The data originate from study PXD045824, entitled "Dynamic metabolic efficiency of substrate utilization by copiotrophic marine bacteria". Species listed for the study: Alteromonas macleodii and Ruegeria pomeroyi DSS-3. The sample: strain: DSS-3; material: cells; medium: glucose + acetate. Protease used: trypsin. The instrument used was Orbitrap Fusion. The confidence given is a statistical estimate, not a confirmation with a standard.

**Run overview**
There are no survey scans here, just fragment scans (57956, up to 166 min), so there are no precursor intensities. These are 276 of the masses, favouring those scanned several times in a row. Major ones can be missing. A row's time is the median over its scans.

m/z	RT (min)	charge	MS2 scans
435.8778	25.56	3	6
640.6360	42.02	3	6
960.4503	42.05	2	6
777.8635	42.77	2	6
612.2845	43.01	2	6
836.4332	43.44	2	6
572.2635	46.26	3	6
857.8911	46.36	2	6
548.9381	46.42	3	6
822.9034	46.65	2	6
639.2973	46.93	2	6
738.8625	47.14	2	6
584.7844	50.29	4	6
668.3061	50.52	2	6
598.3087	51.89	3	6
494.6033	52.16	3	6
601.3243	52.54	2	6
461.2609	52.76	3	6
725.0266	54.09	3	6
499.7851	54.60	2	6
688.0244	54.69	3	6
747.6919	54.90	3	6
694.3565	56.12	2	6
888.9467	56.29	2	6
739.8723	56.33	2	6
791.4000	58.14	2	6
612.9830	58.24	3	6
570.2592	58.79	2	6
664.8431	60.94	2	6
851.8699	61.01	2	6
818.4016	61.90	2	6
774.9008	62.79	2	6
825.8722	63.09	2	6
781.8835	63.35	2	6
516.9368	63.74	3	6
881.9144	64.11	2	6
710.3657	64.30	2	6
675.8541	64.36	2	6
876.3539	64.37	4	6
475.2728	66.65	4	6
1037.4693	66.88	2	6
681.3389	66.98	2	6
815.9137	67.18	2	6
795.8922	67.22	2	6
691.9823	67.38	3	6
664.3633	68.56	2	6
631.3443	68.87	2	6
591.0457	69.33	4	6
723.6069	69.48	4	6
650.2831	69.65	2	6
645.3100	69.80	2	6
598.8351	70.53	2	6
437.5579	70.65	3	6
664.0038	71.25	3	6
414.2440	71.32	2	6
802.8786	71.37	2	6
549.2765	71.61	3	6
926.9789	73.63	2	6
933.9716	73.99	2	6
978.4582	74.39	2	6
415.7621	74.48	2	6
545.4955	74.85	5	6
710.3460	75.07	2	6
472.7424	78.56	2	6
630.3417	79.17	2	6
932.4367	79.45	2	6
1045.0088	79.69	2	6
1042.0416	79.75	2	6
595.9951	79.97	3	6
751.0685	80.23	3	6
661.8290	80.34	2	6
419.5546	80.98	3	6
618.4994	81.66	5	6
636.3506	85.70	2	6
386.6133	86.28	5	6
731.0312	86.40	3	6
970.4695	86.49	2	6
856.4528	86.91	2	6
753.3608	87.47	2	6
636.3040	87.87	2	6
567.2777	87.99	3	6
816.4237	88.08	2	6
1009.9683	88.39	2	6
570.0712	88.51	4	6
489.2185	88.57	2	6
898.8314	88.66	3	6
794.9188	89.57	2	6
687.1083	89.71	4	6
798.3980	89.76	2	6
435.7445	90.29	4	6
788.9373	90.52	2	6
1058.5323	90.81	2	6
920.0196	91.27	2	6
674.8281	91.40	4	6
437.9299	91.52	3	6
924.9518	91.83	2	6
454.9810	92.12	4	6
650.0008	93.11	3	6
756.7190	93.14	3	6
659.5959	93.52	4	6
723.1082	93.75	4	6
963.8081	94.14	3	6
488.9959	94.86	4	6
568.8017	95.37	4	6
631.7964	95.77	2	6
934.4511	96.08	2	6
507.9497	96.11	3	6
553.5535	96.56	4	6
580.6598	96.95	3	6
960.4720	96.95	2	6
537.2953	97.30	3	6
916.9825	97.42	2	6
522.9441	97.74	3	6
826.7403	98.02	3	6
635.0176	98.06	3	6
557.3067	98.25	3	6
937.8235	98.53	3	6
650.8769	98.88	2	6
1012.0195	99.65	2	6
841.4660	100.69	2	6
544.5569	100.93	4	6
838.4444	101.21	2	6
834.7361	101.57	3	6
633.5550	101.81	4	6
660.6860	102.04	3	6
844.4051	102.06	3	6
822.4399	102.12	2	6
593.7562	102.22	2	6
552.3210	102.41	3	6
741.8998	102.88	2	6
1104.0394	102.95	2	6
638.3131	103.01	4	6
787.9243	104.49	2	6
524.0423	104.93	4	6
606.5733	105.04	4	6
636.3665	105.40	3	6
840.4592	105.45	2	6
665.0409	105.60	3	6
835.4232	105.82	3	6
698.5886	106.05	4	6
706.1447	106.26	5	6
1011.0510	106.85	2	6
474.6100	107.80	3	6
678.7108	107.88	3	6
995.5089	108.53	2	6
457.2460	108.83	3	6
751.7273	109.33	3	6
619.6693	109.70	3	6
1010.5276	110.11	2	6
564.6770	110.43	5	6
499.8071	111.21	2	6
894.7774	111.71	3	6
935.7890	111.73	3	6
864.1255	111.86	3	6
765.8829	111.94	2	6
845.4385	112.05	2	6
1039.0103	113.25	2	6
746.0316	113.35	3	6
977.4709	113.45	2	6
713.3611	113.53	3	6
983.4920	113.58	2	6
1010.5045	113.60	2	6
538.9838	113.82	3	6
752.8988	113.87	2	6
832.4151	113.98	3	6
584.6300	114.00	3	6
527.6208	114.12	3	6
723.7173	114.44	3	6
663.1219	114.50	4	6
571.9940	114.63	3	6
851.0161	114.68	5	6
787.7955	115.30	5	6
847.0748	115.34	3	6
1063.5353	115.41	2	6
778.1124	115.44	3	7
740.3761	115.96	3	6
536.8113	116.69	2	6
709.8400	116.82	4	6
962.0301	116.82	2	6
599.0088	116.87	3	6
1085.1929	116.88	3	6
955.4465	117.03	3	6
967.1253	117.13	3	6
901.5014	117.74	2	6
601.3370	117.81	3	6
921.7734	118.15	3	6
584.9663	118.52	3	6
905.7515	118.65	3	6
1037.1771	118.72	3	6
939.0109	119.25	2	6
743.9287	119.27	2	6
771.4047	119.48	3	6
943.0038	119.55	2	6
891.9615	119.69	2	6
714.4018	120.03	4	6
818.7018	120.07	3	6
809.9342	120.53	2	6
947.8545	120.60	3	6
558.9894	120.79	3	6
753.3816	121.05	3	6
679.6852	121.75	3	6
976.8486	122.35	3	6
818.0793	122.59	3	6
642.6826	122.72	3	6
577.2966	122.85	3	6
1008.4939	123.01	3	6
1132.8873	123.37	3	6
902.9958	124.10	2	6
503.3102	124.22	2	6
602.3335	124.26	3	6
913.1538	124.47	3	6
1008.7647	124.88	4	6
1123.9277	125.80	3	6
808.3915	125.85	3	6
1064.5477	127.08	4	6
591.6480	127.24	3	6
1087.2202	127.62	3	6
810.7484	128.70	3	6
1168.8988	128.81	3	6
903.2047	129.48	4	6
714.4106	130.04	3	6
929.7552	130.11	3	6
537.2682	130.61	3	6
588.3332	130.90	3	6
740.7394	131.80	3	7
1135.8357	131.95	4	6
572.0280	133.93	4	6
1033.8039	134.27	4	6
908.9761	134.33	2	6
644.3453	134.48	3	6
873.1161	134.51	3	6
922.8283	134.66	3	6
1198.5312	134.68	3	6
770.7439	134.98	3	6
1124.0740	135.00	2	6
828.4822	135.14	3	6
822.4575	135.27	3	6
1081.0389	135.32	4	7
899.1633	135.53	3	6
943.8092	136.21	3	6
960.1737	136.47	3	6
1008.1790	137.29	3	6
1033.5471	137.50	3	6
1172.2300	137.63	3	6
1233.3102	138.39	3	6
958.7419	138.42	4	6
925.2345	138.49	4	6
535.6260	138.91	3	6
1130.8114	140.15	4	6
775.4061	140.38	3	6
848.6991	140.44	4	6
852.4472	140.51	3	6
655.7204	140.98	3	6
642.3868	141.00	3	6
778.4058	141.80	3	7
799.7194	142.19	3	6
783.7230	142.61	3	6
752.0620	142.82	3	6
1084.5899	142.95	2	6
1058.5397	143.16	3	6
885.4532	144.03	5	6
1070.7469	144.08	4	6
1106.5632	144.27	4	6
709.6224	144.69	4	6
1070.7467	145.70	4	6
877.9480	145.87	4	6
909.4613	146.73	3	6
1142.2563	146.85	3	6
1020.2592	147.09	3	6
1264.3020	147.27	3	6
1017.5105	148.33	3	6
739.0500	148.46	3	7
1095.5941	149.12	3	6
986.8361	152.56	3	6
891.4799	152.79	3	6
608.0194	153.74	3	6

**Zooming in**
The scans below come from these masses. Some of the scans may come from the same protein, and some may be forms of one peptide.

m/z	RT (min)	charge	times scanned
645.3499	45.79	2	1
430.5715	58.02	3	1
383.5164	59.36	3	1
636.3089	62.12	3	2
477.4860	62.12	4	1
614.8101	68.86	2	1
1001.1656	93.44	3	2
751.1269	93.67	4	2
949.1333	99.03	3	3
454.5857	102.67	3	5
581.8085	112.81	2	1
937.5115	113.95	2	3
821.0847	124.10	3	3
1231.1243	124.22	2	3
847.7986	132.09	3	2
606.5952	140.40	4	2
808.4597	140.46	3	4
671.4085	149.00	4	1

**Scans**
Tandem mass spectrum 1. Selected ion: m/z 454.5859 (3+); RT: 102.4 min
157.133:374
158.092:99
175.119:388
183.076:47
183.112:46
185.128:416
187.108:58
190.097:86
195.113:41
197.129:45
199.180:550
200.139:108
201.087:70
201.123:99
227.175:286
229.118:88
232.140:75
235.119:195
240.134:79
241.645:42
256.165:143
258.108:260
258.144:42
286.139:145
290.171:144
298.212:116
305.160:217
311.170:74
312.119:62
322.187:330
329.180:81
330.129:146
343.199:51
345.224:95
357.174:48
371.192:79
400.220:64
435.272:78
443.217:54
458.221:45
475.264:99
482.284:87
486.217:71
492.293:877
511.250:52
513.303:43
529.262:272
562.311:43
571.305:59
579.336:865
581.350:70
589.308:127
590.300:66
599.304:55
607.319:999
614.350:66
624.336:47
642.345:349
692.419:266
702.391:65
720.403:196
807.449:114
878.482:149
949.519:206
Best hit: AKEAEILDGLFR
Conf.: very strong, 99%
From: Bmp family protein (SPO2802, Q5LPP6)
Peak annotations: 175.119 y(1), 322.187 y(2), 435.272 y(3), 492.293 y(4), 607.319 y(5), 720.403 y(6), 200.139 b(2), 329.180 b(3), 400.220 b(4), 529.262 b(5), 642.345 b(6), 158.092 y(1)-NH3, 305.160 y(2)-NH3, 475.264 y(4)-NH3, 589.308 y(5)-H2O, 702.391 y(6)-H2O, 183.112 b(2)-NH3, 311.170 b(3)-H2O, 511.250 b(5)-H2O, 624.336 b(6)-H2O, 614.350 a(6), 183.076 internal-EA-H2O, 201.087 internal-EA, 201.123 internal-LD-CO, 229.118 internal-LD, 240.134 internal-KE-H2O, 258.144 internal-KE, 286.139 internal-LDG, 312.119 internal-EAE-H2O, 330.129 internal-EAE, 443.217 internal-EAEI, 458.221 internal-KEAE
Further peaks fit a co-eluting peptide: ILALAADIPHLGR/3 at m/z 453.94, with 227.175 b(2), 232.140 y(2), 298.212 b(3), 345.224 y(3), 482.284 y(4), 579.336 y(5), 692.419 y(6), 807.449 y(7), 878.482 y(8), 949.519 y(9)

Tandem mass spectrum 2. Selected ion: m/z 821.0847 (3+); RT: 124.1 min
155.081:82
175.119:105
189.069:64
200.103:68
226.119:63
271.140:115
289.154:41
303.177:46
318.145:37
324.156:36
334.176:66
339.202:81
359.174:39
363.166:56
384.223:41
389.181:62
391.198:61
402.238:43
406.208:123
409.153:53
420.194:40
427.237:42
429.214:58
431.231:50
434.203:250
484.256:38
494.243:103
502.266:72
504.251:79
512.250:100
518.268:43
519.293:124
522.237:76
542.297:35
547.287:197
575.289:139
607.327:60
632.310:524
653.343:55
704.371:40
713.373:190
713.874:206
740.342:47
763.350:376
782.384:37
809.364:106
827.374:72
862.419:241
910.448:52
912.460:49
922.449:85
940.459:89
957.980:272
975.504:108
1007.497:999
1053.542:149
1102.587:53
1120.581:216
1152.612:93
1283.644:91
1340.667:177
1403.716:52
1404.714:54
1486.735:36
Best hit: AGAAYIPPGPYPMSILVMGGSQGAR
Conf.: very strong, 99%
From: UDP-N-acetylglucosamine--N-acetylmuramyl-(pentapeptide) pyrophosphoryl-undecaprenol N-acetylglucosamine transferase (murG, Q5LU63)
Peak annotations: 175.119 y(1), 303.177 y(3), 431.231 y(4), 518.268 y(5), 575.289 y(6), 632.310 y(7), 763.350 y(8), 862.419 y(9), 975.504 y(10), 1403.716 y(14), 957.980 y(19)++, 200.103 b(3), 271.140 b(4), 434.203 b(5), 547.287 b(6), 1486.735 b(15), 406.208 a(5), 519.293 a(6), 318.145 internal-GPY, 363.166 internal-GAAY, 429.214 internal-PMSI, 512.250 internal-PPGPY, 542.297 internal-PMSIL, 1404.714 y(14) iso1

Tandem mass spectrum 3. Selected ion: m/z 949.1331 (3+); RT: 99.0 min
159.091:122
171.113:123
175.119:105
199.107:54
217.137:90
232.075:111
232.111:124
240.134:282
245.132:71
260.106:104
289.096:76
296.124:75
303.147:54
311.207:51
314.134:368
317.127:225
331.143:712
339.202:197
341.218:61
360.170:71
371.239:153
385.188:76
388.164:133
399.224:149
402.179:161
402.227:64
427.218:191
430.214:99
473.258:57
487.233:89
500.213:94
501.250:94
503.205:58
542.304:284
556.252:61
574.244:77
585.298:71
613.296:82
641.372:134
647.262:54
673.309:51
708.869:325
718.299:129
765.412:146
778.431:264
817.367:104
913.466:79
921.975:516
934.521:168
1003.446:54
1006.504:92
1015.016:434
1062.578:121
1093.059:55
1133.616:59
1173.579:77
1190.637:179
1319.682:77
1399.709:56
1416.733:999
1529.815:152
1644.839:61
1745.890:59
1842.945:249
Best hit: VAC[+57.0215]VAC[+57.0215]GVWPTDLPEGAQGVHVGNPVR
Conf.: very strong, 99%
From: UDP-N-acetylglucosamine--N-acetylmuramyl-(pentapeptide) pyrophosphoryl-undecaprenol N-acetylglucosamine transferase (murG, Q5LU63)
Peak annotations: 175.119 y(1), 371.239 y(3), 542.304 y(5), 641.372 y(6), 778.431 y(7), 934.521 y(9), 1062.578 y(10), 1133.616 y(11), 1190.637 y(12), 1319.682 y(13), 1416.733 y(14), 708.869 y(14)++, 1529.815 y(15), 765.412 y(15)++, 1644.839 y(16), 1745.890 y(17), 1842.945 y(18), 921.975 y(18)++, 1015.016 y(19)++, 1093.059 y(21)++, 171.113 b(2), 331.143 b(3), 430.214 b(4), 501.250 b(5), 718.299 b(7), 817.367 b(8), 1003.446 b(9), 1399.709 y(14)-NH3, 913.466 y(18)-NH3++, 1006.504 y(19)-NH3++, 303.147 a(3), 199.107 internal-PT, 232.075 internal-AC[+57.0215], 232.111 internal-C[+57.0215]V-CO, 260.106 internal-C[+57.0215]V, 289.096 internal-AC[+57.0215]G, 296.124 internal-PTD-H2O, 314.134 internal-PTD, 317.127 internal-C[+57.0215]GV, 385.188 internal-WPT, 388.164 internal-VAC[+57.0215]G, 402.179 internal-AC[+57.0215]VA, 427.218 internal-PTDL, 500.213 internal-WPTD, 503.205 internal-C[+57.0215]GVW, 159.091 Imm-W

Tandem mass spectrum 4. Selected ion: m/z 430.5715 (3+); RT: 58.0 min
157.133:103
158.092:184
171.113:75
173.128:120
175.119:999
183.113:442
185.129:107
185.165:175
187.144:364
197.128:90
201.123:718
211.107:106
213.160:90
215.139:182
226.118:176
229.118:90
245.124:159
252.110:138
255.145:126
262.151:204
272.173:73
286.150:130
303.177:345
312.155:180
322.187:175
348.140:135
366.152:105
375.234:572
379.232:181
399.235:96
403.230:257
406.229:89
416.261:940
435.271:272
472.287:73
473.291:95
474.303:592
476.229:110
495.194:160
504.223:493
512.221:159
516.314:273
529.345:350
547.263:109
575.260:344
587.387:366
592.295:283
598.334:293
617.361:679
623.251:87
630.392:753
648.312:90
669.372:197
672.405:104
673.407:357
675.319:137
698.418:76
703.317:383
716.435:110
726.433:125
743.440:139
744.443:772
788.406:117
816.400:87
Best hit: RMSEAQLVISR
Conf.: very strong, 99%
From: UDP-N-acetylglucosamine--N-acetylmuramyl-(pentapeptide) pyrophosphoryl-undecaprenol N-acetylglucosamine transferase (murG, Q5LU63)
Peak annotations: 175.119 y(1), 262.151 y(2), 375.234 y(3), 474.303 y(4), 587.387 y(5), 504.223 b(4), 575.260 b(5), 703.317 b(6), 816.400 b(7), 158.092 y(1)-NH3, 245.124 y(2)-NH3, 698.418 y(6)-NH3, 476.229 a(4), 547.263 a(5), 675.319 a(6), 788.406 a(7)
Further peaks fit a co-eluting peptide: HNNEQAYLFR/3 at m/z 431.21, with 252.110 b(2), 322.187 y(2), 366.152 b(3), 435.271 y(3), 495.194 b(4), 598.334 y(4), 623.251 b(5), 669.372 y(5)

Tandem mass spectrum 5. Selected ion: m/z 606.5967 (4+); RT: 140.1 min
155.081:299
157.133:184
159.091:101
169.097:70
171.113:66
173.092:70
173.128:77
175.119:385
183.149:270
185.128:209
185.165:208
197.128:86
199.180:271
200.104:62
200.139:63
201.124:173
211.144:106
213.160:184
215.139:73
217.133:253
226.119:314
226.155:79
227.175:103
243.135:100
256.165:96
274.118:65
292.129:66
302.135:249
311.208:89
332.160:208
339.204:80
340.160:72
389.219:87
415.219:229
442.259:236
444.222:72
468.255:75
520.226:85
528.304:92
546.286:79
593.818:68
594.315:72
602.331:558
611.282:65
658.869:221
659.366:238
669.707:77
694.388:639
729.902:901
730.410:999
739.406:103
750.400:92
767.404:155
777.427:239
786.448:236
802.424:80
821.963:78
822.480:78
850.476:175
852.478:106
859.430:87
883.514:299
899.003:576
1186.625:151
Best hit: ILSDVVPGAIAALPEELRQYIR
Conf.: very strong, 99%
From: UDP-N-acetylglucosamine--N-acetylmuramyl-(pentapeptide) pyrophosphoryl-undecaprenol N-acetylglucosamine transferase (murG, Q5LU63)
Peak annotations: 175.119 y(1), 602.331 y(9)++, 658.869 y(10)++, 694.388 y(11)++, 729.902 y(12)++, 786.448 y(13)++, 821.963 y(14)++, 850.476 y(15)++, 899.003 y(16)++, 227.175 b(2), 528.304 b(5), 852.478 b(9), 1186.625 y(9)-NH3, 593.818 y(9)-NH3++, 199.180 a(2), 226.119 internal-PGA, 256.165 internal-AIA, 302.135 internal-SDV, 339.204 internal-PGAI, 415.219 internal-LSDV, 594.315 y(9)-NH3++ iso1, 659.366 y(10)++ iso1, 730.410 y(12)++ iso1

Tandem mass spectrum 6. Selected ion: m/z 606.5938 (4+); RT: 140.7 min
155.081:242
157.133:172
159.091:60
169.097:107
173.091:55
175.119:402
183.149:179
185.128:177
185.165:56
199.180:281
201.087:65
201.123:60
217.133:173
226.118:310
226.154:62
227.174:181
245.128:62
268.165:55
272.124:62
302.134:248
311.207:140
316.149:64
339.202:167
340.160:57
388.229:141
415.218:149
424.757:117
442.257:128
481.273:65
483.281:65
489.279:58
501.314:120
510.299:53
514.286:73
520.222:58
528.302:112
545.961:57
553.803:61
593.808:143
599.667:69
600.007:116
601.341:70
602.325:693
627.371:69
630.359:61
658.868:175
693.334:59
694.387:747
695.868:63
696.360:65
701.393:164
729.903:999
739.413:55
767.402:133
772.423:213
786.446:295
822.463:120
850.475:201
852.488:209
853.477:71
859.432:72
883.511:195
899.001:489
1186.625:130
The same precursor as scan 5. The peaks in common include that scan's y(1), y(9)++, y(10)++, y(11)++, y(12)++, y(13)++, y(15)++ and y(16)++.
Best hit: ILSDVVPGAIAALPEELRQYIR
Conf.: very strong, 99%
From: UDP-N-acetylglucosamine--N-acetylmuramyl-(pentapeptide) pyrophosphoryl-undecaprenol N-acetylglucosamine transferase (murG, Q5LU63)
Peak annotations: 175.119 y(1), 424.757 y(6)++, 489.279 y(7)++, 553.803 y(8)++, 602.325 y(9)++, 658.868 y(10)++, 694.387 y(11)++, 729.903 y(12)++, 786.446 y(13)++, 850.475 y(15)++, 899.001 y(16)++, 599.667 y(16)+++, 227.174 b(2), 528.302 b(5), 627.371 b(6), 852.488 b(9), 1186.625 y(9)-NH3, 593.808 y(9)-NH3++, 199.180 a(2), 155.081 internal-PG, 157.133 internal-AI-CO, 185.128 internal-AI, 201.123 internal-LS, 226.118 internal-PGA, 302.134 internal-SDV, 316.149 internal-LSD, 339.202 internal-PGAI, 415.218 internal-LSDV, 481.273 internal-PGAIAA, 600.007 y(16)+++ iso1
Further peaks fit a co-eluting peptide: AEAAWLAPALNDADAAVAAELAAAR/4 at m/z 606.31, with 201.087 b(2), 272.124 b(3), 388.229 y(4), 501.314 y(5), 630.359 y(6), 701.393 y(7), 772.423 y(8)

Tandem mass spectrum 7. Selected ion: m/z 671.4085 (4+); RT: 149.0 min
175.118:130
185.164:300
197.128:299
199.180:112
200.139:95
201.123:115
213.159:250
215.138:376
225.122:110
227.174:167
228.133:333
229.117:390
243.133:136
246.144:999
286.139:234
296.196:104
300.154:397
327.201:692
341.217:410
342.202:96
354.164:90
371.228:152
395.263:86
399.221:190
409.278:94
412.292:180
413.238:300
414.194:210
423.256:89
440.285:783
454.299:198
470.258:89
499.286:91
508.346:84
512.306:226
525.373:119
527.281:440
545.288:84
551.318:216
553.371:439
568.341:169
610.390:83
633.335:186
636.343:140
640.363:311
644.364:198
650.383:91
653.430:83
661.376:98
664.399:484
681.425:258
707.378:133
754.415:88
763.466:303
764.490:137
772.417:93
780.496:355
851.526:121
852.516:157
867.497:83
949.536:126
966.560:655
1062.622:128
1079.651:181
Best hit: no confident match

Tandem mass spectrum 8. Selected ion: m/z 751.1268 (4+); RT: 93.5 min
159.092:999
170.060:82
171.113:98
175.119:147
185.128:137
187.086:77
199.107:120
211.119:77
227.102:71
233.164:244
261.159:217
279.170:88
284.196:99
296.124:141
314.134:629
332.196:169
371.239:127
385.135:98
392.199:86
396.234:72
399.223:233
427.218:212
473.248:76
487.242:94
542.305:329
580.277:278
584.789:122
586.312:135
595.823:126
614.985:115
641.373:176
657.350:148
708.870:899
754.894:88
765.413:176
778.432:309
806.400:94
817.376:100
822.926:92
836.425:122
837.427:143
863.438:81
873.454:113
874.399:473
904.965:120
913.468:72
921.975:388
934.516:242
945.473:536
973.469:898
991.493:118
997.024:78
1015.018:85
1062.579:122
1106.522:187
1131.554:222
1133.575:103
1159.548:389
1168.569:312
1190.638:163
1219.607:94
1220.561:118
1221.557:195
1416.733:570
Compared with scan 3, the neutral mass is about 156.10 Da heavier. The peaks in common include scan 3's y(9), y(10), y(12), y(14), y(14)++, y(15)++, y(18)++ and y(19)++. Moved by the same mass: that scan's b(3) to 487.242 (b(4) here), b(4) to 586.312 (b(5) here), b(5) to 657.350 (b(6) here), b(7) to 874.399 (b(8) here), b(8) to 973.469 (b(9) here).
Best hit: RVAC[+57.0215]VAC[+57.0215]GVWPTDLPEGAQGVHVGNPVR
Conf.: very strong, 99%
From: UDP-N-acetylglucosamine--N-acetylmuramyl-(pentapeptide) pyrophosphoryl-undecaprenol N-acetylglucosamine transferase (murG, Q5LU63)
Peak annotations: 175.119 y(1), 371.239 y(3), 542.305 y(5), 641.373 y(6), 778.432 y(7), 934.516 y(9), 1062.579 y(10), 1190.638 y(12), 595.823 y(12)++, 1416.733 y(14), 708.870 y(14)++, 765.413 y(15)++, 822.926 y(16)++, 873.454 y(17)++, 921.975 y(18)++, 614.985 y(18)+++, 1015.018 y(19)++, 487.242 b(4), 586.312 b(5), 657.350 b(6), 817.376 b(7), 874.399 b(8), 973.469 b(9), 1159.548 b(10), 580.277 b(10)++, 913.468 y(18)-NH3++, 945.473 a(9), 1131.554 a(10), 171.113 internal-VA, 199.107 internal-PT, 227.102 internal-PE, 296.124 internal-PTD-H2O, 314.134 internal-PTD, 427.218 internal-PTDL, 159.092 Imm-W

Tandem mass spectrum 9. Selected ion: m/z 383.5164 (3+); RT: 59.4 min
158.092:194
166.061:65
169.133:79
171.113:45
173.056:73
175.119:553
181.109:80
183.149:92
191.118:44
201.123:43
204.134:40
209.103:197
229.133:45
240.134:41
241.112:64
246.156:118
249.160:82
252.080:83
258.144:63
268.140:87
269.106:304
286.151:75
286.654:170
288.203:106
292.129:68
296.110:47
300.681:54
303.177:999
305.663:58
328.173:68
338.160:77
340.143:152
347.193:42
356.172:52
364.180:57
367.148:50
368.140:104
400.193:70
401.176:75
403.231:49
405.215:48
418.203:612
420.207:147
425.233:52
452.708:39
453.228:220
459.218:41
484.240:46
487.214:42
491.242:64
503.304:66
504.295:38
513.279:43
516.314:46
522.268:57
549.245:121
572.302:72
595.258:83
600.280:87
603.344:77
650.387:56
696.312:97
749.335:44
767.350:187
Best hit: LMHAFMDGAR
Conf.: very strong, 99%
From: Bmp family protein (SPO2802, Q5LPP6)
Peak annotations: 175.119 y(1), 246.156 y(2), 303.177 y(3), 418.203 y(4), 549.245 y(5), 696.312 y(6), 767.350 y(7), 452.708 y(8)++, 453.228 b(4), 158.092 y(1)-NH3, 286.151 y(3)-NH3, 400.193 y(4)-H2O, 401.176 y(4)-NH3, 340.143 y(6)-NH3++, 749.335 y(7)-H2O, 364.180 b(3)-H2O, 425.233 a(4), 173.056 internal-DG, 181.109 internal-HA-CO, 209.103 internal-HA, 241.112 internal-MH-CO, 269.106 internal-MH, 356.172 internal-HAF, 487.214 internal-MHAF

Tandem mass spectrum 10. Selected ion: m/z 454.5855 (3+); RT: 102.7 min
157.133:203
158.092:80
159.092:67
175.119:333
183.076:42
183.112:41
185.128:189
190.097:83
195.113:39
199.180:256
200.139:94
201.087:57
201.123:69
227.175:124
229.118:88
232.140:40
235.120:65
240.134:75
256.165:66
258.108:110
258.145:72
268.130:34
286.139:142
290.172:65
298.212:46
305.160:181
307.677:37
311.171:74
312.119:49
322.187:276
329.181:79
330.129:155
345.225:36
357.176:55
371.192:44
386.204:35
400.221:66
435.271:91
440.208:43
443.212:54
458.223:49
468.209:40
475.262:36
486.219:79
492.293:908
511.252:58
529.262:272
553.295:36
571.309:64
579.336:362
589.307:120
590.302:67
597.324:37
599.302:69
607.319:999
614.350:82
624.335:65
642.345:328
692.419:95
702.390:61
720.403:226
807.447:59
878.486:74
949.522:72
The same precursor as scan 1 and at about the same time. The peaks in common include that scan's b(5), b(6), y(1), y(2), y(3), y(4), y(5) and y(6).
Best hit: AKEAEILDGLFR
Conf.: very strong, 99%
From: Bmp family protein (SPO2802, Q5LPP6)
Peak annotations: 175.119 y(1), 322.187 y(2), 435.271 y(3), 492.293 y(4), 607.319 y(5), 720.403 y(6), 200.139 b(2), 329.181 b(3), 400.221 b(4), 529.262 b(5), 642.345 b(6), 158.092 y(1)-NH3, 305.160 y(2)-NH3, 475.262 y(4)-NH3, 589.307 y(5)-H2O, 702.390 y(6)-H2O, 183.112 b(2)-NH3, 311.171 b(3)-H2O, 511.252 b(5)-H2O, 624.335 b(6)-H2O, 614.350 a(6), 183.076 internal-EA-H2O, 201.087 internal-EA, 201.123 internal-LD-CO, 229.118 internal-LD, 240.134 internal-KE-H2O, 258.145 internal-KE, 286.139 internal-LDG, 312.119 internal-EAE-H2O, 330.129 internal-EAE, 443.212 internal-EAEI, 458.223 internal-KEAE
Further peaks fit a co-eluting peptide: ILALAADIPHLGR/3 at m/z 453.94, with 227.175 b(2), 232.140 y(2), 298.212 b(3), 345.225 y(3), 579.336 y(5), 692.419 y(6), 807.447 y(7), 878.486 y(8), 949.522 y(9)

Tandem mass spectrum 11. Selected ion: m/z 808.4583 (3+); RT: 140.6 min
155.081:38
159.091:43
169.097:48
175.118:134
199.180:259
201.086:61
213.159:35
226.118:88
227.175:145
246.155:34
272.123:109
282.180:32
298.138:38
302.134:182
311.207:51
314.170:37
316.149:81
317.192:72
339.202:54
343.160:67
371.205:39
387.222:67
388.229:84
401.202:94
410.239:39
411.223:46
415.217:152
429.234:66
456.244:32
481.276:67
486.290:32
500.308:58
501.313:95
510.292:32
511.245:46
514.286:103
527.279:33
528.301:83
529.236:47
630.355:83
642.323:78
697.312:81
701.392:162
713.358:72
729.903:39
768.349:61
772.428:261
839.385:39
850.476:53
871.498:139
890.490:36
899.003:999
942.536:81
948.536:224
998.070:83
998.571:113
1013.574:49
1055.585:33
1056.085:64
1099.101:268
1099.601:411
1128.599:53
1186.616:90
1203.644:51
The same neutral mass as scan 5, at another charge and at about the same time. Recurring here: that scan's b(2), b(5), y(1), y(12)++, y(15)++ and y(16)++.
Best hit: ILSDVVPGAIAALPEELRQYIR
Conf.: strong, 90%
From: UDP-N-acetylglucosamine--N-acetylmuramyl-(pentapeptide) pyrophosphoryl-undecaprenol N-acetylglucosamine transferase (murG, Q5LU63)
Peak annotations: 175.118 y(1), 1203.644 y(9), 729.903 y(12)++, 850.476 y(15)++, 899.003 y(16)++, 948.536 y(17)++, 998.070 y(18)++, 1055.585 y(19)++, 1099.101 y(20)++, 227.175 b(2), 429.234 b(4), 528.301 b(5), 1186.616 y(9)-NH3, 890.490 y(16)-NH3++, 411.223 b(4)-H2O, 510.292 b(5)-H2O, 199.180 a(2), 500.308 a(5), 155.081 internal-PG, 226.118 internal-PGA, 282.180 internal-ALP, 298.138 internal-LSD-H2O, 302.134 internal-SDV, 314.170 internal-DVV, 316.149 internal-LSD, 339.202 internal-PGAI, 401.202 internal-SDVV, 410.239 internal-PGAIA, 415.217 internal-LSDV, 481.276 internal-PGAIAA, 998.571 y(18)++ iso1, 1056.085 y(19)++ iso1, 1099.601 y(20)++ iso1
Further peaks fit a co-eluting peptide: AEAAWLAPALNDADAAVAAELAAAR/3 at m/z 808.08, with 201.086 b(2), 246.155 y(2), 272.123 b(3), 317.192 y(3), 343.160 b(4), 388.229 y(4), 501.313 y(5), 529.236 b(5), 630.355 y(6), 642.323 b(6), 701.392 y(7), 713.358 b(7), 772.428 y(8), 871.498 y(9), 942.536 y(10), 1013.574 y(11), 1128.599 y(12)

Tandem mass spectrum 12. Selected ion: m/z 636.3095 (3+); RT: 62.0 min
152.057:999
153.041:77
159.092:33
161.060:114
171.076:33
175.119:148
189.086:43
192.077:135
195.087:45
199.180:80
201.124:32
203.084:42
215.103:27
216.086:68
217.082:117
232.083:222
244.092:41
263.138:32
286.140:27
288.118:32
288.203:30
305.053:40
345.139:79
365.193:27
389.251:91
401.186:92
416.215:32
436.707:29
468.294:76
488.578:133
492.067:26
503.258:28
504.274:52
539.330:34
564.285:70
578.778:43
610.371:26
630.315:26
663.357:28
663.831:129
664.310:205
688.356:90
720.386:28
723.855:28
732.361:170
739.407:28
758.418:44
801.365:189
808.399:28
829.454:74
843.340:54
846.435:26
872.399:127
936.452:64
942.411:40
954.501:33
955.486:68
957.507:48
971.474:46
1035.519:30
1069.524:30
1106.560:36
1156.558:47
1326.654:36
Best hit: TDAGVHGLGQVAHC[+57.0215]DLTR
Conf.: very strong, 99%
From: tRNA pseudouridine synthase A (truA, Q5LNR0)
Peak annotations: 175.119 y(1), 389.251 y(3), 504.274 y(4), 664.310 y(5), 801.365 y(6), 401.186 y(6)++, 872.399 y(7), 436.707 y(7)++, 971.474 y(8), 1156.558 y(10), 578.778 y(10)++, 1326.654 y(12), 663.831 y(12)++, 732.361 y(13)++, 564.285 y(16)+++, 217.082 b(2), 288.118 b(3), 345.139 b(4), 808.399 b(9), 936.452 b(10), 1035.519 b(11), 1106.560 b(12), 723.855 y(13)-NH3++, 189.086 a(2), 630.315 parent-H2O+++, 244.092 internal-DAG, 365.193 internal-AGVH
Further peaks fit a co-eluting peptide: IIC[+57.0215]NRPDAEVPPSHQAAAIGEAAR/4 at m/z 636.57, with 503.258 y(5), 758.418 y(8), 829.454 y(9), 957.507 y(10)

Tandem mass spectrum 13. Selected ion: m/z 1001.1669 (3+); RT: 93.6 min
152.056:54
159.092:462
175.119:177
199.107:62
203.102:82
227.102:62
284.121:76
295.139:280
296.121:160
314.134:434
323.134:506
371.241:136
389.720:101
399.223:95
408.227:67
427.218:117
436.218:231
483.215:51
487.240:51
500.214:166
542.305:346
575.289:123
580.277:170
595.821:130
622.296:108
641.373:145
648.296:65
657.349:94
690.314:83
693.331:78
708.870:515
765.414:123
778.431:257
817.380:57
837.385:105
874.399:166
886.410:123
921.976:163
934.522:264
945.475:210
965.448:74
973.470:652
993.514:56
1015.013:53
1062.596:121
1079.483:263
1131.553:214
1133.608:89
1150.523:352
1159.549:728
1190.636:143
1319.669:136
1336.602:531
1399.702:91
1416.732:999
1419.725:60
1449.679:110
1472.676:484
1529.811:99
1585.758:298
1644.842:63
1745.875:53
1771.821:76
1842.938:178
The same neutral mass as scan 8, at another charge and at about the same time. The peaks in common include scan 8's y(9), y(12), y(12)++, y(14), y(14)++, y(15)++, y(18)++ and y(19)++.
Best hit: RVAC[+57.0215]VAC[+57.0215]GVWPTDLPEGAQGVHVGNPVR
Conf.: very strong, 99%
From: UDP-N-acetylglucosamine--N-acetylmuramyl-(pentapeptide) pyrophosphoryl-undecaprenol N-acetylglucosamine transferase (murG, Q5LU63)
Peak annotations: 175.119 y(1), 371.241 y(3), 542.305 y(5), 641.373 y(6), 778.431 y(7), 389.720 y(7)++, 934.522 y(9), 1133.608 y(11), 1190.636 y(12), 595.821 y(12)++, 1319.669 y(13), 1416.732 y(14), 708.870 y(14)++, 1529.811 y(15), 765.414 y(15)++, 1644.842 y(16), 1745.875 y(17), 1842.938 y(18), 921.976 y(18)++, 1015.013 y(19)++, 487.240 b(4), 657.349 b(6), 817.380 b(7), 874.399 b(8), 973.470 b(9), 1159.549 b(10), 580.277 b(10)++, 1472.676 b(13), 1585.758 b(14), 1399.702 y(14)-NH3, 945.475 a(9), 1131.553 a(10), 199.107 internal-PT, 227.102 internal-PE, 284.121 internal-PEG, 296.121 internal-PTD-H2O, 314.134 internal-PTD, 427.218 internal-PTDL, 500.214 internal-WPTD, 159.092 Imm-W

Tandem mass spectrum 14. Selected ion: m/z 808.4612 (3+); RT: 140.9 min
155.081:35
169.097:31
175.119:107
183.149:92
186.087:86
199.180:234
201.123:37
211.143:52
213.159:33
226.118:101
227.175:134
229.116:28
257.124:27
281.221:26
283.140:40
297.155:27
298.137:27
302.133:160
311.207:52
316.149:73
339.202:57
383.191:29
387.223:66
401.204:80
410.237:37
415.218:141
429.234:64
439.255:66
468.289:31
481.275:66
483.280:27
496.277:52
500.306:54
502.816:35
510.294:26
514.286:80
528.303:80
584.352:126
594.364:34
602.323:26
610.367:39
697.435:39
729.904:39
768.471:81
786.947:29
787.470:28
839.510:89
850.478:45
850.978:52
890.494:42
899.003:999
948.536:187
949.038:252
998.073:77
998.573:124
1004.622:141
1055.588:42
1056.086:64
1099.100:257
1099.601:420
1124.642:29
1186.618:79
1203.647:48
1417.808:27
Same neutral mass as scan 5, in a different charge state. Recurring here: scan 5's b(2), b(5), y(1), y(9)++, y(12)++, y(15)++ and y(16)++.
Best hit: ILSDVVPGAIAALPEELRQYIR
Conf.: strong, 90%
From: UDP-N-acetylglucosamine--N-acetylmuramyl-(pentapeptide) pyrophosphoryl-undecaprenol N-acetylglucosamine transferase (murG, Q5LU63)
Peak annotations: 175.119 y(1), 1203.647 y(9), 602.323 y(9)++, 729.904 y(12)++, 850.478 y(15)++, 899.003 y(16)++, 948.536 y(17)++, 998.073 y(18)++, 1055.588 y(19)++, 1099.100 y(20)++, 227.175 b(2), 429.234 b(4), 528.303 b(5), 1186.618 y(9)-NH3, 890.494 y(16)-NH3++, 510.294 b(5)-H2O, 199.180 a(2), 500.306 a(5), 155.081 internal-PG, 183.149 internal-LP-CO, 201.123 internal-LS, 211.143 internal-LP, 226.118 internal-PGA, 298.137 internal-LSD-H2O, 302.133 internal-SDV, 316.149 internal-LSD, 339.202 internal-PGAI, 401.204 internal-SDVV, 410.237 internal-PGAIA, 415.218 internal-LSDV, 481.275 internal-PGAIAA, 850.978 y(15)++ iso1, 949.038 y(17)++ iso1, 998.573 y(18)++ iso1, 1056.086 y(19)++ iso1, 1099.601 y(20)++ iso1
Further peaks fit a co-eluting peptide: ANPILDPLGIDQGLPALIAAHLAK/3 at m/z 807.80, with 186.087 b(2), 283.140 b(3), 468.289 y(4), 610.367 y(6), 1004.622 y(10), 1417.808 y(14)

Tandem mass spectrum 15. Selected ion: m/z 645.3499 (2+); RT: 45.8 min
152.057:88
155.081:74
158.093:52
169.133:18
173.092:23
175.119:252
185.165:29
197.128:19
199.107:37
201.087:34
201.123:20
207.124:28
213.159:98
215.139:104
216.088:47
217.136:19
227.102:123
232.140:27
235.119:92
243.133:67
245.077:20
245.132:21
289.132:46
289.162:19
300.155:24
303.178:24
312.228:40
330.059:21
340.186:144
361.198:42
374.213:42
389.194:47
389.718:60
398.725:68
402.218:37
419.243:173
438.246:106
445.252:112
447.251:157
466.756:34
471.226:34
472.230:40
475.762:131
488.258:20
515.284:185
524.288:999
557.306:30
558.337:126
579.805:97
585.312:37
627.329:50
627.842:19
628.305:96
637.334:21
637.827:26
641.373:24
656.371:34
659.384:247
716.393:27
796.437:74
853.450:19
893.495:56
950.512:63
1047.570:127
Best hit: LEPGPHTIAAAGR
Conf.: very strong, 99%
From: tRNA pseudouridine synthase A (truA, Q5LNR0)
Peak annotations: 175.119 y(1), 232.140 y(2), 303.178 y(3), 374.213 y(4), 445.252 y(5), 558.337 y(6), 659.384 y(7), 796.437 y(8), 398.725 y(8)++, 893.495 y(9), 447.251 y(9)++, 950.512 y(10), 475.762 y(10)++, 1047.570 y(11), 524.288 y(11)++, 243.133 b(2), 340.186 b(3), 158.093 y(1)-NH3, 641.373 y(7)-H2O, 389.718 y(8)-H2O++, 438.246 y(9)-H2O++, 466.756 y(10)-H2O++, 515.284 y(11)-H2O++, 579.805 y(12)-H2O++, 215.139 a(2), 155.081 internal-PG, 199.107 internal-EP-CO, 207.124 internal-PH-CO, 227.102 internal-EP, 235.119 internal-PH, 389.194 internal-PGPH

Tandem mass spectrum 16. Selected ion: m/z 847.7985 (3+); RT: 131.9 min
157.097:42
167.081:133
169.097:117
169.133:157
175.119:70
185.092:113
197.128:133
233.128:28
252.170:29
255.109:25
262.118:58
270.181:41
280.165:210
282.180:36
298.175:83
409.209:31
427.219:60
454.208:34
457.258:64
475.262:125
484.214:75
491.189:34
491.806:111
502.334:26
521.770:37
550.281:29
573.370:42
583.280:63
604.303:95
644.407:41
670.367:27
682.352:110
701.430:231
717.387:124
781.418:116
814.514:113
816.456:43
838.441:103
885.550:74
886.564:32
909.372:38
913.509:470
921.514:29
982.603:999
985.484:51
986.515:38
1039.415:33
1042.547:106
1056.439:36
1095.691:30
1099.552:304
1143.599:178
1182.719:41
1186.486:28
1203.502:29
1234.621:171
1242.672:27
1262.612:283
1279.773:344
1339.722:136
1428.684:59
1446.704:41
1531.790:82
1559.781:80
Best hit: DRPDVVVGFGGYPSIPALGAATLLR
Conf.: very strong, 99%
From: UDP-N-acetylglucosamine--N-acetylmuramyl-(pentapeptide) pyrophosphoryl-undecaprenol N-acetylglucosamine transferase (murG, Q5LU63)
Peak annotations: 175.119 y(1), 502.334 y(4), 573.370 y(5), 644.407 y(6), 701.430 y(7), 814.514 y(8), 885.550 y(9), 982.603 y(10), 491.806 y(10)++, 1095.691 y(11), 1182.719 y(12), 1279.773 y(13), 484.214 b(4), 583.280 b(5), 682.352 b(6), 781.418 b(7), 838.441 b(8), 521.770 b(10)++, 1099.552 b(11), 550.281 b(11)++, 1262.612 b(12), 1446.704 b(14), 1559.781 b(15), 921.514 y(19)-H2O++, 255.109 b(2)-NH3, 1428.684 b(14)-H2O, 1234.621 a(12), 1531.790 a(15), 157.097 internal-VG, 167.081 internal-PS-H2O, 169.097 internal-PA, 185.092 internal-PS, 262.118 internal-GFG, 280.165 internal-PSI-H2O, 282.180 internal-IPA, 298.175 internal-PSI

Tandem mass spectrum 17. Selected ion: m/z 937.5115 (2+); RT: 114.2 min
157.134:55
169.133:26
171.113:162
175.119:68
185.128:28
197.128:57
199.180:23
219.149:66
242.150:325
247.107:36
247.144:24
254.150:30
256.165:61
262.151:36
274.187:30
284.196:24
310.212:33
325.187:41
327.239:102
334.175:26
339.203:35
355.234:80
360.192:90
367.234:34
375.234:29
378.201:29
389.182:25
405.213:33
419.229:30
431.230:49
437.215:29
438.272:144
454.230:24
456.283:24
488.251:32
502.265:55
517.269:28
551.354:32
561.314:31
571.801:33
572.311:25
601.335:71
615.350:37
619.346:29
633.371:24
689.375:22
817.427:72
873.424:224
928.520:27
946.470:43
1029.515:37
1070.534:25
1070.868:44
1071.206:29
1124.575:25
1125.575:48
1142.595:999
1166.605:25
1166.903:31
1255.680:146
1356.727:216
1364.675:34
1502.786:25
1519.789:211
Best hit: VAAIYTLPVEQQWISR
Conf.: very strong, 99%
From: Bmp family protein (SPO2802, Q5LPP6)
Peak annotations: 175.119 y(1), 262.151 y(2), 375.234 y(3), 561.314 y(4), 689.375 y(5), 817.427 y(6), 946.470 y(7), 1142.595 y(9), 571.801 y(9)++, 1255.680 y(10), 1356.727 y(11), 1519.789 y(12), 171.113 b(2), 242.150 b(3), 355.234 b(4), 619.346 b(6), 1124.575 y(9)-H2O, 1125.575 y(9)-NH3, 601.335 b(6)-H2O, 327.239 a(4), 157.134 internal-AI-CO, 169.133 internal-PV-CO, 185.128 internal-AI, 197.128 internal-PV, 256.165 internal-AAI, 310.212 internal-LPV, 360.192 internal-IYT-H2O, 378.201 internal-IYT, 419.229 internal-AAIY, 454.230 internal-PVEQ

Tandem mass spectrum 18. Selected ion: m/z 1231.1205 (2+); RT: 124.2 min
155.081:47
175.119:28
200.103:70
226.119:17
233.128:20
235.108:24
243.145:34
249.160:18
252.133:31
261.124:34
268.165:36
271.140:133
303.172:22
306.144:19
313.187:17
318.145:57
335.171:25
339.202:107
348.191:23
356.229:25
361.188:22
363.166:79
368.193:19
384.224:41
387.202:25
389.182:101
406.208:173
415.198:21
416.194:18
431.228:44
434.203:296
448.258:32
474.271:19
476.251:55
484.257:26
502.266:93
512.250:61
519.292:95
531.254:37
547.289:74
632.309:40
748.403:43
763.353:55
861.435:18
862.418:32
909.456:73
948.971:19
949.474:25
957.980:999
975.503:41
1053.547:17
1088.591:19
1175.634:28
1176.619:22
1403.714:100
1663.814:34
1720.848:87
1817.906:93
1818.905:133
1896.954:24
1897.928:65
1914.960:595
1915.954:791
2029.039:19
Same neutral mass as scan 2, at another charge and at about the same time. Recurring here: scan 2's b(6), y(1), y(7), y(8), y(9), y(10), y(14) and y(19)++.
Best hit: AGAAYIPPGPYPMSILVMGGSQGAR
Conf.: very strong, 99%
From: UDP-N-acetylglucosamine--N-acetylmuramyl-(pentapeptide) pyrophosphoryl-undecaprenol N-acetylglucosamine transferase (murG, Q5LU63)
Peak annotations: 175.119 y(1), 632.309 y(7), 763.353 y(8), 862.418 y(9), 975.503 y(10), 1088.591 y(11), 1403.714 y(14), 1663.814 y(16), 1720.848 y(17), 1817.906 y(18), 909.456 y(18)++, 1914.960 y(19), 957.980 y(19)++, 200.103 b(3), 271.140 b(4), 434.203 b(5), 547.289 b(6), 1896.954 y(19)-H2O, 1897.928 y(19)-NH3, 948.971 y(19)-H2O++, 949.474 y(19)-NH3++, 416.194 b(5)-H2O, 243.145 a(4), 406.208 a(5), 519.292 a(6), 155.081 internal-PG, 233.128 internal-PY-CO, 235.108 internal-AY, 252.133 internal-PPG, 261.124 internal-PY, 306.144 internal-AAY, 318.145 internal-GPY, 348.191 internal-AYI, 363.166 internal-GAAY, 415.198 internal-PGPY, 512.250 internal-PPGPY, 1818.905 y(18) iso1, 1915.954 y(19) iso1

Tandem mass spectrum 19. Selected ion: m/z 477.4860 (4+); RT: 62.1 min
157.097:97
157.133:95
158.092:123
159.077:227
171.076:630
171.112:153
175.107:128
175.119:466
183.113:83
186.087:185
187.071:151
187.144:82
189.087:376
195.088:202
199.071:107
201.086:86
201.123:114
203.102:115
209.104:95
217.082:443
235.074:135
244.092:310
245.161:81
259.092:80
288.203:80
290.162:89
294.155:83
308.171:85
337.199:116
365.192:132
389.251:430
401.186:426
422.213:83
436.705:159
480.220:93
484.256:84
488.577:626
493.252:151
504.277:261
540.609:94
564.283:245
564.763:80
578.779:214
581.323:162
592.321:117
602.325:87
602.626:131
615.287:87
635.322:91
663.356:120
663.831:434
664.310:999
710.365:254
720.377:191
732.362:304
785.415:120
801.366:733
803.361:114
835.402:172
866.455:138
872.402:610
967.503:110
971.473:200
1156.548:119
The same neutral mass as scan 12, in a different charge state and at about the same time. Recurring here: that scan's y(7), y(7)++, y(8), y(10), y(10)++, y(12)++, y(13)++ and y(16)+++.
Best hit: TDAGVHGLGQVAHC[+57.0215]DLTR
Conf.: very strong, 99%
From: tRNA pseudouridine synthase A (truA, Q5LNR0)
Peak annotations: 175.119 y(1), 389.251 y(3), 504.277 y(4), 664.310 y(5), 801.366 y(6), 401.186 y(6)++, 872.402 y(7), 436.705 y(7)++, 971.473 y(8), 1156.548 y(10), 578.779 y(10)++, 635.322 y(11)++, 663.831 y(12)++, 732.362 y(13)++, 488.577 y(13)+++, 540.609 y(15)+++, 564.283 y(16)+++, 602.626 y(17)+++, 217.082 b(2), 158.092 y(1)-NH3, 199.071 b(2)-H2O, 189.087 a(2), 157.097 internal-GV, 159.077 internal-DA-CO, 171.112 internal-GL, 186.087 internal-GQ, 187.071 internal-DA, 195.088 internal-HG, 209.104 internal-AH, 244.092 internal-DAG, 294.155 internal-GVH, 308.171 internal-HGL, 365.192 internal-AGVH

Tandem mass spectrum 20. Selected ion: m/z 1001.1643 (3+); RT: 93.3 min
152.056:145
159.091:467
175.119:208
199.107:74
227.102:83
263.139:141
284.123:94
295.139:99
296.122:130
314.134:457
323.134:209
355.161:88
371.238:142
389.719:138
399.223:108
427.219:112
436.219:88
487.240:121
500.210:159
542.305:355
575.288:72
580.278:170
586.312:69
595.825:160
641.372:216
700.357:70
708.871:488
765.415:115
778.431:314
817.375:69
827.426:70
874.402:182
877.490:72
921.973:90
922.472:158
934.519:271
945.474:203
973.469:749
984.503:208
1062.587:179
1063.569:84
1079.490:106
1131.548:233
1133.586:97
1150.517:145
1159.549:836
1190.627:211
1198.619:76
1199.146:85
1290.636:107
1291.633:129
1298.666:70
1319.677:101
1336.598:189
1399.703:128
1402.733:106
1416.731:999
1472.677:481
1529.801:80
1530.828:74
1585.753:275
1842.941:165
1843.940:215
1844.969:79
The same neutral mass as scan 8, at another charge and at about the same time. Shared peaks include scan 8's y(9), y(10), y(12), y(12)++, y(14), y(14)++, y(15)++ and y(18)++.
Best hit: RVAC[+57.0215]VAC[+57.0215]GVWPTDLPEGAQGVHVGNPVR
Conf.: very strong, 99%
From: UDP-N-acetylglucosamine--N-acetylmuramyl-(pentapeptide) pyrophosphoryl-undecaprenol N-acetylglucosamine transferase (murG, Q5LU63)
Peak annotations: 175.119 y(1), 371.238 y(3), 542.305 y(5), 641.372 y(6), 778.431 y(7), 389.719 y(7)++, 877.490 y(8), 934.519 y(9), 1062.587 y(10), 1190.627 y(12), 595.825 y(12)++, 1319.677 y(13), 1416.731 y(14), 708.871 y(14)++, 1529.801 y(15), 765.415 y(15)++, 1842.941 y(18), 921.973 y(18)++, 487.240 b(4), 586.312 b(5), 817.375 b(7), 874.402 b(8), 973.469 b(9), 1159.549 b(10), 580.278 b(10)++, 1472.677 b(13), 1585.753 b(14), 263.139 y(5)-NH3++, 1399.703 y(14)-NH3, 700.357 y(14)-NH3++, 945.474 a(9), 1131.548 a(10), 199.107 internal-PT, 227.102 internal-PE, 284.123 internal-PEG, 296.122 internal-PTD-H2O, 314.134 internal-PTD, 355.161 internal-PEGA, 427.219 internal-PTDL, 500.210 internal-WPTD, 159.091 Imm-W, 922.472 y(18)++ iso1, 1843.940 y(18) iso1

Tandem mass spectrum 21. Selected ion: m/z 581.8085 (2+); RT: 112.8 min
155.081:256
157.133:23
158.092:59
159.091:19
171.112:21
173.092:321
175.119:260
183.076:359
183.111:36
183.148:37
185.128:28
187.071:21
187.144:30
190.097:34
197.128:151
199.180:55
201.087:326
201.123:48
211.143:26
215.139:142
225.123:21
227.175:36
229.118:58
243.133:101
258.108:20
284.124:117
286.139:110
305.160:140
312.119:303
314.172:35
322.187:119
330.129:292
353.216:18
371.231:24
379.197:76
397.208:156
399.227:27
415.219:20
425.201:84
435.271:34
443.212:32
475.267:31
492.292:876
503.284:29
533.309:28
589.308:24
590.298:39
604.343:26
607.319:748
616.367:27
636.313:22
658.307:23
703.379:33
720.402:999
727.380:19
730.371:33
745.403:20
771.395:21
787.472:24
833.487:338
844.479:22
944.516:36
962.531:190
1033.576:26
Relative to scan 10, the neutral mass is about 199.13 Da lighter. The peaks in common include that scan's y(1), y(2), y(3), y(4), y(5) and y(6). Shifted by that mass: that scan's b(4) to 201.087 (b(2) here), b(5) to 330.129 (b(3) here), b(6) to 443.212 (b(4) here).
Best hit: EAEILDGLFR
Conf.: very strong, 99%
From: Bmp family protein (SPO2802, Q5LPP6)
Peak annotations: 175.119 y(1), 322.187 y(2), 435.271 y(3), 492.292 y(4), 607.319 y(5), 720.402 y(6), 833.487 y(7), 962.531 y(8), 1033.576 y(9), 201.087 b(2), 330.129 b(3), 443.212 b(4), 158.092 y(1)-NH3, 305.160 y(2)-NH3, 475.267 y(4)-NH3, 589.308 y(5)-H2O, 590.298 y(5)-NH3, 703.379 y(6)-NH3, 944.516 y(8)-H2O, 183.076 b(2)-H2O, 312.119 b(3)-H2O, 425.201 b(4)-H2O, 173.092 a(2), 415.219 a(4), 171.112 internal-GL, 199.180 internal-IL-CO, 201.123 internal-LD-CO, 215.139 internal-EI-CO, 225.123 internal-EI-H2O, 227.175 internal-IL, 229.118 internal-LD, 243.133 internal-EI, 286.139 internal-LDG, 314.172 internal-AEI

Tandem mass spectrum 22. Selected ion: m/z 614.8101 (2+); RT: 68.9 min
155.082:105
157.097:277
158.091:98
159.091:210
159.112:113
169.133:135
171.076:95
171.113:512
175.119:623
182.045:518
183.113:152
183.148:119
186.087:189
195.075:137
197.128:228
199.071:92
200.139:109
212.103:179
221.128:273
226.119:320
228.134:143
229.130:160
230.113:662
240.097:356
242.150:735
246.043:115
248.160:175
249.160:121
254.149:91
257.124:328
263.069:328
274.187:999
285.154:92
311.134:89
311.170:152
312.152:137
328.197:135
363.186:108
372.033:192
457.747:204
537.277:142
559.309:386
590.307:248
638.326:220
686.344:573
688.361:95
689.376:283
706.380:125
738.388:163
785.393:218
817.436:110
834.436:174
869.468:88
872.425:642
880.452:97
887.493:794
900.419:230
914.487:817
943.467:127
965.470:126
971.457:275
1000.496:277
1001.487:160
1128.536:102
Best hit: VGAGAWAPEDVR as its M+1 isotope
Conf.: very strong, 99%
From: tRNA pseudouridine synthase A (truA, Q5LNR0)
Peak annotations: 175.119 y(1), 274.187 y(2), 686.344 y(6), 872.425 y(7), 943.467 y(8), 1000.496 y(9), 1128.536 y(11), 157.097 b(2), 228.134 b(3), 285.154 b(4), 158.091 y(1)-NH3, 200.139 a(3), 186.087 internal-GAG, 257.124 internal-GAGA, 159.091 Imm-W

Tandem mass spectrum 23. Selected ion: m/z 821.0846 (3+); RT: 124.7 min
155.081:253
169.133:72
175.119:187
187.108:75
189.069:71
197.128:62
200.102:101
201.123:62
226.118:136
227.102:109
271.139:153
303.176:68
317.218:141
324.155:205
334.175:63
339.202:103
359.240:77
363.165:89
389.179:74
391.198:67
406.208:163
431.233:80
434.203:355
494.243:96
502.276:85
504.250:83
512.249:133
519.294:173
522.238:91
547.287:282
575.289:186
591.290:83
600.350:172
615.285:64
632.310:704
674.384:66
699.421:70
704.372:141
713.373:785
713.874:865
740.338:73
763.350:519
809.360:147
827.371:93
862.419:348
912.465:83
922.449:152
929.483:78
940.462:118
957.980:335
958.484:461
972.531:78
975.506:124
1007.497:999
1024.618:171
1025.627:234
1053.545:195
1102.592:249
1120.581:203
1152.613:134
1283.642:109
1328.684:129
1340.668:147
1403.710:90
Same precursor as scan 2. Shared peaks include scan 2's y(4), y(6), y(7), y(8), y(9), y(10), y(14) and y(19)++.
Best hit: AGAAYIPPGPYPMSILVMGGSQGAR
Conf.: very strong, 99%
From: UDP-N-acetylglucosamine--N-acetylmuramyl-(pentapeptide) pyrophosphoryl-undecaprenol N-acetylglucosamine transferase (murG, Q5LU63)
Peak annotations: 175.119 y(1), 303.176 y(3), 431.233 y(4), 575.289 y(6), 632.310 y(7), 763.350 y(8), 862.419 y(9), 975.506 y(10), 1403.710 y(14), 957.980 y(19)++, 200.102 b(3), 271.139 b(4), 434.203 b(5), 547.287 b(6), 615.285 y(7)-NH3, 958.484 y(10)-NH3, 406.208 a(5), 519.294 a(6), 363.165 internal-GAAY, 512.249 internal-PPGPY

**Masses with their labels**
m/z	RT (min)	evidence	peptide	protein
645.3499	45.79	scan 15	LEPGPHTIAAAGR	truA
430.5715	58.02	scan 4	RMSEAQLVISR	murG
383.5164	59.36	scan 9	LMHAFMDGAR	Bmp family protein (Q5LPP6)
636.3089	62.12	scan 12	TDAGVHGLGQVAHC[+57.0215]DLTR	truA
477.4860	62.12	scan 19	TDAGVHGLGQVAHC[+57.0215]DLTR	truA
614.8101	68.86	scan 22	VGAGAWAPEDVR as its M+1 isotope	truA
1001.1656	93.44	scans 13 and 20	RVAC[+57.0215]VAC[+57.0215]GVWPTDLPEGAQGVHVGNPVR	murG
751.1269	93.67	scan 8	RVAC[+57.0215]VAC[+57.0215]GVWPTDLPEGAQGVHVGNPVR	murG
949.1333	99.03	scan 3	VAC[+57.0215]VAC[+57.0215]GVWPTDLPEGAQGVHVGNPVR	murG
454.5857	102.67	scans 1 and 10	AKEAEILDGLFR	Bmp family protein (Q5LPP6)
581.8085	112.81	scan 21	EAEILDGLFR	Bmp family protein (Q5LPP6)
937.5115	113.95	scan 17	VAAIYTLPVEQQWISR	Bmp family protein (Q5LPP6)
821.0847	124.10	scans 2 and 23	AGAAYIPPGPYPMSILVMGGSQGAR	murG
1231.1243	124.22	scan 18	AGAAYIPPGPYPMSILVMGGSQGAR	murG
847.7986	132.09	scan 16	DRPDVVVGFGGYPSIPALGAATLLR	murG
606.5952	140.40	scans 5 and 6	ILSDVVPGAIAALPEELRQYIR	murG
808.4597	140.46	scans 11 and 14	ILSDVVPGAIAALPEELRQYIR	murG
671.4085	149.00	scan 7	unknown	-

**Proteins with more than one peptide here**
- Scans 1, 9, 10, 17 and 21: 4 peptides of Bmp family protein (SPO2802, Q5LPP6). These scans cover residues 56-71, 190-199 and 328-339 of its 351 residues.
- Scans 2, 3, 4, 5, 6, 8, 11, 13, 14, 16, 18, 20 and 23: 6 peptides of UDP-N-acetylglucosamine--N-acetylmuramyl-(pentapeptide) pyrophosphoryl-undecaprenol N-acetylglucosamine transferase (murG, Q5LU63). These scans cover residues 92-116, 138-165, 172-218 and 254-264 of its 365 residues.
- Scans 12, 15, 19 and 22: 3 peptides of tRNA pseudouridine synthase A (truA, Q5LNR0). These scans cover residues 38-68 and 211-222 of its 262 residues.